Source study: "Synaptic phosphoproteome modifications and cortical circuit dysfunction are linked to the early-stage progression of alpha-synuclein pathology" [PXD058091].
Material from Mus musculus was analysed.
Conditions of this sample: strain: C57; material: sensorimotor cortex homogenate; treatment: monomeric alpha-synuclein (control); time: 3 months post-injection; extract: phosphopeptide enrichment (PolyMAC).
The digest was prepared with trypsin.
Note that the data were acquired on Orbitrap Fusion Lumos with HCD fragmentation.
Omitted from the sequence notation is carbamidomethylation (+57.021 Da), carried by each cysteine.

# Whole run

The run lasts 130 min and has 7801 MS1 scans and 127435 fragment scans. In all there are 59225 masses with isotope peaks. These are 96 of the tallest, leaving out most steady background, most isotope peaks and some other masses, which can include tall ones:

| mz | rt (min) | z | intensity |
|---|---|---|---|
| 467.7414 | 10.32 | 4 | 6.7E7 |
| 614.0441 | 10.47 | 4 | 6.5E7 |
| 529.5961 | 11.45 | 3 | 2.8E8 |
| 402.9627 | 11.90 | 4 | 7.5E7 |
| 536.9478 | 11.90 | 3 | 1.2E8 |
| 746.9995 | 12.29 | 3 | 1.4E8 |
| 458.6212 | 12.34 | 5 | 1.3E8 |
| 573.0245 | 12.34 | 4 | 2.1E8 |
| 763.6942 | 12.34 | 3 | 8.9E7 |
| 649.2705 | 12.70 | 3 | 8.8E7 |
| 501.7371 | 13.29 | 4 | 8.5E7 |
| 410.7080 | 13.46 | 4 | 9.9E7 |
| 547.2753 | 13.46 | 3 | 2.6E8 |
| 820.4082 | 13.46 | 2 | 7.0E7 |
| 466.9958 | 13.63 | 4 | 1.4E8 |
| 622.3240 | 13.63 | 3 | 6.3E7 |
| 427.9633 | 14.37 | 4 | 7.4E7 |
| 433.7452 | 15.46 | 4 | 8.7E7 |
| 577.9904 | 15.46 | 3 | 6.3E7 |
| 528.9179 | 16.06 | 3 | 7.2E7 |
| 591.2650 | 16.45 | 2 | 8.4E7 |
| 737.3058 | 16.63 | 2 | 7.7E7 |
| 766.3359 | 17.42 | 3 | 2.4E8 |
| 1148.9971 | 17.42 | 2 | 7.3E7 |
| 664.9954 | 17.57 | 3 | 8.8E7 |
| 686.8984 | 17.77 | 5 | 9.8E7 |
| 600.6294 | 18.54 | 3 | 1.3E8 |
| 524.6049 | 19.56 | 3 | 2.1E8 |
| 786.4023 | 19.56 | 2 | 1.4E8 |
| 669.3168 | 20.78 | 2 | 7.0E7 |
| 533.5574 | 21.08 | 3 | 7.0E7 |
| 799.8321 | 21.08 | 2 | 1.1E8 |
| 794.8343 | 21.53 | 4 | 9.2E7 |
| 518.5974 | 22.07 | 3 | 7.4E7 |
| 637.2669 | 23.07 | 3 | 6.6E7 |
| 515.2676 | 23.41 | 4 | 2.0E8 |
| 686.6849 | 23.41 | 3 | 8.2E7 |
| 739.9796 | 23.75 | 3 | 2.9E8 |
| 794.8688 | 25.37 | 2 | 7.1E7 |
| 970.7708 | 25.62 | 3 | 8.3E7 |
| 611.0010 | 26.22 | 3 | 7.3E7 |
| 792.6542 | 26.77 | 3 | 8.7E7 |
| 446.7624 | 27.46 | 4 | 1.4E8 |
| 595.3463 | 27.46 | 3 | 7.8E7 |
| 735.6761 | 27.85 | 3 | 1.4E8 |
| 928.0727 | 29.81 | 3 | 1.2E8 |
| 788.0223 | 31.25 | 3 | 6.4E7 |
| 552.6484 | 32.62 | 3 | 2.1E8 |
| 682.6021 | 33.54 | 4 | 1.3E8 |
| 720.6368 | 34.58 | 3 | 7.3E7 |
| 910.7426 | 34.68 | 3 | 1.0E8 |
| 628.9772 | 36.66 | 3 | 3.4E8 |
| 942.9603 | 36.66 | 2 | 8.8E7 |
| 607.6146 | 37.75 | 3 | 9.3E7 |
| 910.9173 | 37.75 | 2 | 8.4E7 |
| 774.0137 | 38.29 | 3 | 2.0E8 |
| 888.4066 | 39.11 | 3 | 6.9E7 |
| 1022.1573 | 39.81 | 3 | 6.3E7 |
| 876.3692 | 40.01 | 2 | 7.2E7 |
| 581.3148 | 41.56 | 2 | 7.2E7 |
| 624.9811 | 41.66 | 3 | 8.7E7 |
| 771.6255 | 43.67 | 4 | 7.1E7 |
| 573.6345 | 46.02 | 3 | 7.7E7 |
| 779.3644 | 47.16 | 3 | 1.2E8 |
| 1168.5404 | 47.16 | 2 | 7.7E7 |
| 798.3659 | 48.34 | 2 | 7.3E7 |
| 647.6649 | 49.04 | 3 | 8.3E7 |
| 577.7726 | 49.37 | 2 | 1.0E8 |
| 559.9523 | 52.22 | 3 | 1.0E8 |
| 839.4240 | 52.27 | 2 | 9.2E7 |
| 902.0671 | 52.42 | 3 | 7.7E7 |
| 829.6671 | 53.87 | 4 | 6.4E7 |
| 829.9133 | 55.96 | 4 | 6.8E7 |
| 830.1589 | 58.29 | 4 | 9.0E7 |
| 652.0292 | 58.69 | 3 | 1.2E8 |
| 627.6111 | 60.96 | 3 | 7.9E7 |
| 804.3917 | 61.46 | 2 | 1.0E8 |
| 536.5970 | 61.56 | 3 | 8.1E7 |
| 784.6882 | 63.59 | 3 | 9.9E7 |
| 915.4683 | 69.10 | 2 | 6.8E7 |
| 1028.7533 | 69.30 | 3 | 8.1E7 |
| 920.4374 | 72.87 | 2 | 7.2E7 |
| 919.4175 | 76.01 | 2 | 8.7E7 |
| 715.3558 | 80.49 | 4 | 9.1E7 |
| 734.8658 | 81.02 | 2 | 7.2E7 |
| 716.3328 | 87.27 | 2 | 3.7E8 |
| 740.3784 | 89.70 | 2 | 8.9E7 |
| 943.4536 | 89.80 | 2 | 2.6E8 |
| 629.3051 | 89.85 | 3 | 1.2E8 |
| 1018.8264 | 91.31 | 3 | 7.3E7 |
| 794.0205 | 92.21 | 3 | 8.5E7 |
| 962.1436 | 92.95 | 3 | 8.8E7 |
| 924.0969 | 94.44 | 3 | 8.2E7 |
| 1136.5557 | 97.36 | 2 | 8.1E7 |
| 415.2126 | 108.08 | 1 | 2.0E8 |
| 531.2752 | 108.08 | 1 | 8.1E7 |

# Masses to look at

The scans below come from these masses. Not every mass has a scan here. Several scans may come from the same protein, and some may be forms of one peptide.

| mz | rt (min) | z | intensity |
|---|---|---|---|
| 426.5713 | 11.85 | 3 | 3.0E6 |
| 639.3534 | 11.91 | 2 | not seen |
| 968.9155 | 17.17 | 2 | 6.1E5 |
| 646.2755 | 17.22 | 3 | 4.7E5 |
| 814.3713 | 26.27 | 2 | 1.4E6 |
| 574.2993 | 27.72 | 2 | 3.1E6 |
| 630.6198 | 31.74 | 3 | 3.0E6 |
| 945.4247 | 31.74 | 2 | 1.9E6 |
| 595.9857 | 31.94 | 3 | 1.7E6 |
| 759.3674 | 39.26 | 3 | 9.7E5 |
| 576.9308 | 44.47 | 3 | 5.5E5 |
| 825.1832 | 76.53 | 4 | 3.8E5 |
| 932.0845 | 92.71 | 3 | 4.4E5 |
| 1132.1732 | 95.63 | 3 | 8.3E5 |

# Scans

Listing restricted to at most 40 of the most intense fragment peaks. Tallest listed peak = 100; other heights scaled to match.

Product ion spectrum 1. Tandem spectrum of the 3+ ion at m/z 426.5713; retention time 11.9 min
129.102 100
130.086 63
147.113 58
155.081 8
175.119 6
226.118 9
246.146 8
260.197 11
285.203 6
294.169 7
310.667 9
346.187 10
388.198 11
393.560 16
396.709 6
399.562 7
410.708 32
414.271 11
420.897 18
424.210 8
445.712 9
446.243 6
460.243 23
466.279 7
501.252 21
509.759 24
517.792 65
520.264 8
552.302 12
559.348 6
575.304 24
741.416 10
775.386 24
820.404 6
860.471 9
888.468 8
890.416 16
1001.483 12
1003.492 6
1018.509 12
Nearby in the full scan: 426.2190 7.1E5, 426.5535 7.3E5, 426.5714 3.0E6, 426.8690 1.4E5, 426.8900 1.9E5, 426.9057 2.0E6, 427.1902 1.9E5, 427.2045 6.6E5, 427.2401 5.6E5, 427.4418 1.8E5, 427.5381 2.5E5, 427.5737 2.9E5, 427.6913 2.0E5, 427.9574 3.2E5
ID: KDHRPETPGIK [very strong, 99%]
Source protein: PH and SEC7 domain-containing protein 3 (Psd3, Q2PFD7)
Labelled peaks: 147.113 (y1), 260.197 (y2), 414.271 (y4), 741.416 (y7), 517.792 (y9²⁺), 575.304 (y10²⁺), 1018.509 (b9), 509.759 (b9²⁺), 129.102 (y1-H2O), 130.086 (y1-NH3), 226.118 (b2-H2O), 520.264 (b4-NH3), 424.210 (b7-NH3²⁺), 1001.483 (b9-NH3), 420.897 (precursor-NH3³⁺), 155.081 (internal-PG), 294.169 (internal-HR)

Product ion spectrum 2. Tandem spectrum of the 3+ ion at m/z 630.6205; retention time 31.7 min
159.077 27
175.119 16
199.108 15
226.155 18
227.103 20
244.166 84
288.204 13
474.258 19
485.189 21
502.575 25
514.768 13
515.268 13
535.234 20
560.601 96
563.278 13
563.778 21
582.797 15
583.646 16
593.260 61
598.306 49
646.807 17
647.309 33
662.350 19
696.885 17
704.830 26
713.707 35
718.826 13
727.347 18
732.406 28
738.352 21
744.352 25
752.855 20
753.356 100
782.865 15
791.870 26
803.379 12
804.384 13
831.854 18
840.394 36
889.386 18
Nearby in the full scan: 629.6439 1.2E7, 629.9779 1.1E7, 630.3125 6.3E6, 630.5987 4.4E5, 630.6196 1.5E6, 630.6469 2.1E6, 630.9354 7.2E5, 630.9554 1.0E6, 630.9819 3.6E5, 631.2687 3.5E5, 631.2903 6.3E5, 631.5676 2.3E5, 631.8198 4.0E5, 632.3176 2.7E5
ID: LPEEEPS[+79.9663]PKDVDTEPK [strong, 90%]
Source protein: Formin-2 (Fmn2, Q9JL04)
Labelled peaks: 244.166 (y2), 474.258 (y4), 803.379 (y7), 514.768 (y9²⁺), 226.155 (y2-H2O), 831.854 (y14-NH3²⁺), 535.234 (b9-H2O²⁺), 515.268 (y9²⁺ M+1), 804.384 (y7 M+1)

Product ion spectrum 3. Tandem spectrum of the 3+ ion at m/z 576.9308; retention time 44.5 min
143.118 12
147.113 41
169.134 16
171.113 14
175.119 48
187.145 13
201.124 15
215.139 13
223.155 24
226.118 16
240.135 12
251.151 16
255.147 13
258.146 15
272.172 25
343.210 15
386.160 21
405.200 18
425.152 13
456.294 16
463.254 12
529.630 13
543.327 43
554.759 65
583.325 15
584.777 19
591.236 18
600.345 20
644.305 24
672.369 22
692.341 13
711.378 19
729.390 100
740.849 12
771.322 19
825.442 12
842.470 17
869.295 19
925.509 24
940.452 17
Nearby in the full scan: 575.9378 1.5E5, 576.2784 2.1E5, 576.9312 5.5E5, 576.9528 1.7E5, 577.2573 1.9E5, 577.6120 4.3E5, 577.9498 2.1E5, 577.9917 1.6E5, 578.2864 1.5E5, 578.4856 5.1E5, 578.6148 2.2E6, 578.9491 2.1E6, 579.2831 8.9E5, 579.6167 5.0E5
ID: TRS[+79.9663]PS[+79.9663]PTLGESLAPR [moderate, 80%]; T[+79.9663]RSPS[+79.9663]PTLGESLAPR [very weak, 10%]; T[+79.9663]RS[+79.9663]PSPTLGESLAPR [very weak, 5%]
The site of the modification is ambiguous.
Source protein: Pleckstrin homology-like domain family B member 1 (Phldb1, Q6PDH0)
Labelled peaks for the first candidate: 175.119 (y1), 272.172 (y2), 343.210 (y3), 456.294 (y4), 543.327 (y5), 672.369 (y6), 729.390 (y7), 842.470 (y8), 425.152 (b3), 255.147 (y2-NH3), 711.378 (y7-H2O), 825.442 (y8-NH3), 925.509 (y9-H2O), 463.254 (y9-H2O²⁺), 644.305 (y12-NH3²⁺), 869.295 (b7-H2O), 143.118 (internal-LG-CO), 171.113 (internal-LG), 187.145 (internal-TL-CO), 201.124 (internal-SL), 215.139 (internal-TL)

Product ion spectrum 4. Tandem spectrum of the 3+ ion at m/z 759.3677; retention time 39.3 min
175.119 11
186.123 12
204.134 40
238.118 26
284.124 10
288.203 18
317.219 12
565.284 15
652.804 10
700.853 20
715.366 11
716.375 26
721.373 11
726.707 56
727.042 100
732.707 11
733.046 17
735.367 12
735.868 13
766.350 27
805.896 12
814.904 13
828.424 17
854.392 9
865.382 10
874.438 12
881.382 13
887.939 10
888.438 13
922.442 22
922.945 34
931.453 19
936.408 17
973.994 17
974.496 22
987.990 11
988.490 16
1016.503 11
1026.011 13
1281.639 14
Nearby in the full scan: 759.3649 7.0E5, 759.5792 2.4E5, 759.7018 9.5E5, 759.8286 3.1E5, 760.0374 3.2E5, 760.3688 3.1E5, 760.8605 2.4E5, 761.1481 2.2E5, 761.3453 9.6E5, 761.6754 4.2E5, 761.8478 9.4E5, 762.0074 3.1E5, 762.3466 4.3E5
ID: HRAEAPPLQREDS[+79.9663]GTFSLGK [moderate, 80%]; HRAEAPPLQREDSGT[+79.9663]FSLGK [very weak, 5%]
The site of the modification is ambiguous.
Source protein: Interferon-inducible double-stranded RNA-dependent protein kinase activator A (Prkra, Q9WTX2)
Labelled peaks for the first candidate: 204.134 (y2), 317.219 (y3), 565.284 (b5), 700.853 (b12²⁺), 186.123 (y2-H2O), 735.367 (b13-H3PO4²⁺), 854.392 (b15-H2O²⁺), 887.939 (b16-H3PO4²⁺), 931.453 (b17-H3PO4²⁺), 987.990 (b18-H3PO4²⁺), 1016.503 (b19-H3PO4²⁺), 726.707 (precursor-H3PO4³⁺), 727.042 (precursor-H3PO4³⁺ M+1), 735.868 (b13-H3PO4²⁺ M+1), 888.438 (b16-H3PO4²⁺ M+1), 988.490 (b18-H3PO4²⁺ M+1)

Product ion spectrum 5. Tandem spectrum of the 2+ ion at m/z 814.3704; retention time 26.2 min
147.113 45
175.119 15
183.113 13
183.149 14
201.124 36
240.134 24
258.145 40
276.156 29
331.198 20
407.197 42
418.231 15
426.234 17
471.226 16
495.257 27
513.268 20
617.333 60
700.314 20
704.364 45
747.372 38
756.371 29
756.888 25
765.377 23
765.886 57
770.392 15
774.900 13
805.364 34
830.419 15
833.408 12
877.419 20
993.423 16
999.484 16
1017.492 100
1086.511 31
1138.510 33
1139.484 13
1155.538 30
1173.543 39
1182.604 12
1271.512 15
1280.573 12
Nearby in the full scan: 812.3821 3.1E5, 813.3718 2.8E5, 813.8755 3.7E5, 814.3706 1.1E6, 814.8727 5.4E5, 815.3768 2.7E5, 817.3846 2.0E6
ID: EVKSS[+79.9663]PSESPLMEK [strong, 90%]; EVKS[+79.9663]SPSESPLMEK [very weak, 5%]
The site of the modification is ambiguous.
Source protein: Sodium-dependent phosphate transporter 1 (Slc20a1, Q61609)
Labelled peaks for the first candidate: 147.113 (y1), 276.156 (y2), 407.197 (y3), 617.333 (y5), 704.364 (y6), 833.408 (y7), 1017.492 (y9), 1271.512 (y11), 700.314 (y12²⁺), 258.145 (y2-H2O), 999.484 (y9-H2O), 1086.511 (y10-H3PO4), 1173.543 (y11-H3PO4), 426.234 (b4-H2O), 513.268 (b5-H3PO4), 201.124 (a2), 765.377 (precursor-H3PO4²⁺), 805.364 (precursor-H2O²⁺), 471.226 (internal-PLME)

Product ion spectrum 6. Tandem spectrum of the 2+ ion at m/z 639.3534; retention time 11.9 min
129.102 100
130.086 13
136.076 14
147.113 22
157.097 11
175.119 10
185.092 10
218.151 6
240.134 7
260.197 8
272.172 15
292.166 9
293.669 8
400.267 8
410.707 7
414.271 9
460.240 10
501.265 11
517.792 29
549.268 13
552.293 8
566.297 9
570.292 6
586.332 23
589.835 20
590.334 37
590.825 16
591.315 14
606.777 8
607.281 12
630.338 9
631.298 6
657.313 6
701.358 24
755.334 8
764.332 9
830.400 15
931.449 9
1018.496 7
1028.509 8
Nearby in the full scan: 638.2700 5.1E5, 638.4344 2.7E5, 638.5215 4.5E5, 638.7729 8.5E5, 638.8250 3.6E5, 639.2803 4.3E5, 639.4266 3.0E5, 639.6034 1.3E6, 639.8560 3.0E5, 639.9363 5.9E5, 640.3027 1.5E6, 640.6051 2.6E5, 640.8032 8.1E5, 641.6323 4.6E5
Same neutral mass as scan 1, in a different charge state and at about the same time. Shared peaks include that scan's b9, y1, y2, y4 and y9²⁺.
ID: KDHRPETPGIK [strong, 90%]
Source protein: PH and SEC7 domain-containing protein 3 (Psd3, Q2PFD7)
Labelled peaks: 147.113 (y1), 260.197 (y2), 414.271 (y4), 517.792 (y9²⁺), 1018.496 (b9), 566.297 (b10²⁺), 129.102 (y1-H2O), 130.086 (y1-NH3), 630.338 (precursor-H2O²⁺)

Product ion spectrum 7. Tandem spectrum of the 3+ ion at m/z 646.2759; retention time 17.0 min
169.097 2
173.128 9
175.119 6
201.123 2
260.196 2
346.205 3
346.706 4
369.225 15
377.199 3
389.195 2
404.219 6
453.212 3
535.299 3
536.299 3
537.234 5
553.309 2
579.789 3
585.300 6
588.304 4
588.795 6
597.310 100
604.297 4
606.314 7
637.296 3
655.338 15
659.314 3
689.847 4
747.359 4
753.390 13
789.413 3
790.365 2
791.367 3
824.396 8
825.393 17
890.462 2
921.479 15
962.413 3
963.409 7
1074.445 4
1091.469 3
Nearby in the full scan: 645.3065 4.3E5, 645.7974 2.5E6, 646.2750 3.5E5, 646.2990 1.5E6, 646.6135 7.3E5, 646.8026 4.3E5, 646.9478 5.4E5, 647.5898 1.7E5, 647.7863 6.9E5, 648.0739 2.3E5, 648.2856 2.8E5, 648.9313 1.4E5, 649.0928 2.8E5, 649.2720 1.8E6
ID: GSNSDS[+79.9663]PPGHPAPAPSPER [strong, 90%]
Source protein: Ankyrin repeat domain-containing protein 63 (Ankrd63, A2ARS0)
Labelled peaks: 175.119 (y1), 585.300 (y5), 753.390 (y7), 377.199 (y7²⁺), 921.479 (y9), 655.338 (y13²⁺), 689.847 (y14-H3PO4²⁺), 747.359 (y15-H3PO4²⁺), 389.195 (internal-PPGH)

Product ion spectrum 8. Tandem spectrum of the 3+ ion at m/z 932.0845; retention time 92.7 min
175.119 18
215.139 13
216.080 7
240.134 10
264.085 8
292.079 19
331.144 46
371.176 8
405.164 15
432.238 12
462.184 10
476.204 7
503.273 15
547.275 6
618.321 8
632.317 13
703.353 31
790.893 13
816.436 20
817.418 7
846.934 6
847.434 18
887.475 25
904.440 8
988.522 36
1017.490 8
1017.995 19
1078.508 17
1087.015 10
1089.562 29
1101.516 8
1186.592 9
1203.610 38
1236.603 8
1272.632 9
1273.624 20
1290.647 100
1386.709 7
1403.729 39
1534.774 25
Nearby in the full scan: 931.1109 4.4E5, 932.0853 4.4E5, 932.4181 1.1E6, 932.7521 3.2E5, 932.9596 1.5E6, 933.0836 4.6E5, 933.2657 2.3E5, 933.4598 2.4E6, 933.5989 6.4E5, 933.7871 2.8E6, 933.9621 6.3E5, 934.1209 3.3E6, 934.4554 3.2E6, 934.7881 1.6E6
ID: TLERDS[+79.9663]GCTRHQSVQTEDGPGGVAR as its M+1 isotope [very weak, 15%]; TLERDSGCT[+79.9663]RHQSVQTEDGPGGVAR as its M+1 isotope [very weak, 10%]; TLERDSGCTRHQS[+79.9663]VQTEDGPGGVAR as its M+1 isotope [very weak, 10%]; TLERDSGCTRHQSVQT[+79.9663]EDGPGGVAR as its M+1 isotope [very weak, 5%]
The site of the modification is ambiguous.
Source protein: Microtubule-associated serine/threonine-protein kinase 1 (Mast1, Q9R1L5), if the peptide is right
Labelled peaks for the first candidate: 175.119 (y1), 1272.632 (y13), 847.434 (y16²⁺), 215.139 (b2), 371.176 (b7-H3PO4²⁺)

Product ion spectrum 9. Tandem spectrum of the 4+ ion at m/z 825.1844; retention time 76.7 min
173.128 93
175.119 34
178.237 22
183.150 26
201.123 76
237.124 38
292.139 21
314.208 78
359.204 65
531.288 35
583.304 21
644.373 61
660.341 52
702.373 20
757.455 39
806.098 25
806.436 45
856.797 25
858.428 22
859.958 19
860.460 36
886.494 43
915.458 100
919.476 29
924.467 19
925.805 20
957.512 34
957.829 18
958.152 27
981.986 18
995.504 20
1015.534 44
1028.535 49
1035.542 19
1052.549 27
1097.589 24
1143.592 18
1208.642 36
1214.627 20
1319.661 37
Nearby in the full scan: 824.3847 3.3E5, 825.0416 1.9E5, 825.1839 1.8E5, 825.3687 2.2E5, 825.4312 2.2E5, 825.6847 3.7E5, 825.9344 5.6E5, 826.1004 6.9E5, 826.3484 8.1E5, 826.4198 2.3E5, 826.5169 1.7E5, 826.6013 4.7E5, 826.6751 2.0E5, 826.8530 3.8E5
ID: SLILTSTS[+79.9663]PTLPRPHSPLPGHLGSSPLDSPR [weak, 50%]; SLILTS[+79.9663]TSPTLPRPHSPLPGHLGSSPLDSPR [very weak, 15%]; SLILT[+79.9663]STSPTLPRPHSPLPGHLGSSPLDSPR [very weak, 5%]; SLILTSTSPTLPRPHS[+79.9663]PLPGHLGSSPLDSPR [very weak, 5%]
The site of the modification is ambiguous.
Source protein: Microtubule-associated serine/threonine-protein kinase 1 (Mast1, Q9R1L5), if the peptide is right
Labelled peaks for the first candidate: 175.119 (y1), 359.204 (y3), 858.428 (y8), 915.458 (y9), 1028.535 (y10), 583.304 (y11²⁺), 1319.661 (y13), 660.341 (y13²⁺), 1052.549 (y20²⁺), 995.504 (y28³⁺), 201.123 (b2), 314.208 (b3), 924.467 (b17-H2O²⁺), 173.128 (a2), 292.139 (internal-PGH)

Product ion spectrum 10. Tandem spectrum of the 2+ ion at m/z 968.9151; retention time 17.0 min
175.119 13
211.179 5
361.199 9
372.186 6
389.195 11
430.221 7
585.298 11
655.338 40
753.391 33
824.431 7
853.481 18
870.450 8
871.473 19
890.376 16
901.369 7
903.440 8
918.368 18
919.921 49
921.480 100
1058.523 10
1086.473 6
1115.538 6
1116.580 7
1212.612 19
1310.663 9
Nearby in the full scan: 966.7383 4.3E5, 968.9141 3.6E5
Same neutral mass as scan 7, in a different charge state and at about the same time. Recurring here: scan 7's y1, y5, y7, y9 and y13²⁺.
ID: GSNSDS[+79.9663]PPGHPAPAPSPER [weak, 55%]; GSNS[+79.9663]DSPPGHPAPAPSPER [very weak, 25%]; GS[+79.9663]NSDSPPGHPAPAPSPER [very weak, 20%]
The site of the modification is ambiguous.
Source protein: Ankyrin repeat domain-containing protein 63 (Ankrd63, A2ARS0)
Labelled peaks for the first candidate: 175.119 (y1), 585.298 (y5), 753.391 (y7), 824.431 (y8), 921.480 (y9), 1058.523 (y10), 1212.612 (y12), 655.338 (y13²⁺), 918.368 (b10-H3PO4), 1086.473 (b12-H3PO4), 919.921 (precursor-H3PO4²⁺), 389.195 (internal-PPGH)

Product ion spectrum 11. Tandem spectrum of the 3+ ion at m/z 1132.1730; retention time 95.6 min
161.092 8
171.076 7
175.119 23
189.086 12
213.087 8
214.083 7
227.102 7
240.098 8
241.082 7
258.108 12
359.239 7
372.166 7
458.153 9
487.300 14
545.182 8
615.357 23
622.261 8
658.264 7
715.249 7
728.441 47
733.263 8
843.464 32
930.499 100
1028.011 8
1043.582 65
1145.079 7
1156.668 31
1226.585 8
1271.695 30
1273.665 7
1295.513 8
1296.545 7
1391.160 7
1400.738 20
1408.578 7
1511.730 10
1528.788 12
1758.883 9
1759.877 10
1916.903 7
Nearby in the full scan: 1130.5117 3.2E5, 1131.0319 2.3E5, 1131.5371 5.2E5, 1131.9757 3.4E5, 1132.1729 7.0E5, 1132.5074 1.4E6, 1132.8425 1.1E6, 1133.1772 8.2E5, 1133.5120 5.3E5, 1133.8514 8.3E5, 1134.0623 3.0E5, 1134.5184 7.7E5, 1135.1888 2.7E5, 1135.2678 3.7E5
ID: TSSGSDTDIYS[+79.9663]FHSATEQEDLLSDIQQAIR [very weak, 25%]; TSSGSDTDIYSFHS[+79.9663]ATEQEDLLSDIQQAIR [very weak, 20%]; TSSGS[+79.9663]DTDIYSFHSATEQEDLLSDIQQAIR [very weak, 15%]; TSSGSDT[+79.9663]DIYSFHSATEQEDLLSDIQQAIR [very weak, 15%]
The site of the modification is ambiguous.
Source protein: Formin-2 (Fmn2, Q9JL04), if the peptide is right
Labelled peaks for the first candidate: 175.119 (y1), 359.239 (y3), 487.300 (y4), 615.357 (y5), 728.441 (y6), 843.464 (y7), 930.499 (y8), 1043.582 (y9), 1156.668 (y10), 1271.695 (y11), 1400.738 (y12), 1528.788 (y13), 1758.883 (y15), 189.086 (b2), 171.076 (b2-H2O), 258.108 (b3-H2O), 733.263 (b8-H2O), 161.092 (a2), 372.166 (internal-FHS), 1759.877 (y15 M+1)

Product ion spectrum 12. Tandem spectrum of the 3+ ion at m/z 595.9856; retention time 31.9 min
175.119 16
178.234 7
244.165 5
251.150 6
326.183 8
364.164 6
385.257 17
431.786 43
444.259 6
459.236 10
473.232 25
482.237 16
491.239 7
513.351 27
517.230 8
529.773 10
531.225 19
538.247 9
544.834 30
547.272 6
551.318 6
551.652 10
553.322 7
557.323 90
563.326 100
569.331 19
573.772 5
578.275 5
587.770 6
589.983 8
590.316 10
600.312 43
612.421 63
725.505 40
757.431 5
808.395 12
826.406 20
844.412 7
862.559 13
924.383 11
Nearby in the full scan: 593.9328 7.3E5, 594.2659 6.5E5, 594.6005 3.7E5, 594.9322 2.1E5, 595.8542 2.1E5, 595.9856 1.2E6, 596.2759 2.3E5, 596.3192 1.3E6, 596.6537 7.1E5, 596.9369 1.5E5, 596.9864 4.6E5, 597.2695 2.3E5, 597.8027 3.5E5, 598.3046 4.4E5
ID: RTSVSS[+79.9663]PEHLVKPLR [moderate, 65%]; RTSVS[+79.9663]SPEHLVKPLR [very weak, 30%]
The site of the modification is ambiguous.
Source protein: DENN domain containing 1A (Dennd1a, A2ALU3)
Labelled peaks for the first candidate: 175.119 (y1), 385.257 (y3), 513.351 (y4), 612.421 (y5), 725.505 (y6), 862.559 (y7), 431.786 (y7²⁺), 544.834 (y9²⁺), 444.259 (b4), 924.383 (b8), 531.225 (b9²⁺), 587.770 (b10²⁺), 600.312 (b6-H3PO4), 826.406 (b8-H3PO4), 482.237 (b9-H3PO4²⁺), 757.431 (b14-H3PO4²⁺), 563.326 (precursor-H3PO4³⁺), 589.983 (precursor-H2O³⁺), 251.150 (internal-HL), 364.164 (internal-PEH), 590.316 (precursor-H2O³⁺ M+1)

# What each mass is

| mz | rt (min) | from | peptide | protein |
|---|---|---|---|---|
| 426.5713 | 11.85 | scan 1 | KDHRPETPGIK | Psd3 |
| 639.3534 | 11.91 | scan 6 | KDHRPETPGIK | Psd3 |
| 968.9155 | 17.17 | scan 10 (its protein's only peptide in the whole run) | GSNSDS[+79.9663]PPGHPAPAPSPER (site uncertain) | Ankrd63 (rests on one peptide) |
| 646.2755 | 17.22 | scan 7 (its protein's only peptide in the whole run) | GSNSDS[+79.9663]PPGHPAPAPSPER | Ankrd63 (rests on one peptide) |
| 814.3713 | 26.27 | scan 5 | EVKSS[+79.9663]PSESPLMEK (site uncertain) | Slc20a1 |
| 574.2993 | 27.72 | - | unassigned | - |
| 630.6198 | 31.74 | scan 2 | LPEEEPS[+79.9663]PKDVDTEPK | Fmn2 |
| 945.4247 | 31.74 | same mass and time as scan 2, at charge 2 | LPEEEPS[+79.9663]PKDVDTEPK | Fmn2 |
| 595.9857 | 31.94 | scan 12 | RTSVSS[+79.9663]PEHLVKPLR (site uncertain) | Dennd1a |
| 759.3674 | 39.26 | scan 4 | HRAEAPPLQREDS[+79.9663]GTFSLGK (site uncertain) | Prkra |
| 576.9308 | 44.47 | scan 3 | TRS[+79.9663]PS[+79.9663]PTLGESLAPR (site uncertain) | Phldb1 |
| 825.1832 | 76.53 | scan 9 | SLILTSTS[+79.9663]PTLPRPHSPLPGHLGSSPLDSPR (only a guess) | Mast1, if the peptide is right |
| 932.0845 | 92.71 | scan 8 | TLERDS[+79.9663]GCTRHQSVQTEDGPGGVAR as its M+1 isotope (only a guess) | Mast1, if the peptide is right |
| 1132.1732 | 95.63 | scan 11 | TSSGSDTDIYS[+79.9663]FHSATEQEDLLSDIQQAIR (only a guess) | Fmn2, if the peptide is right |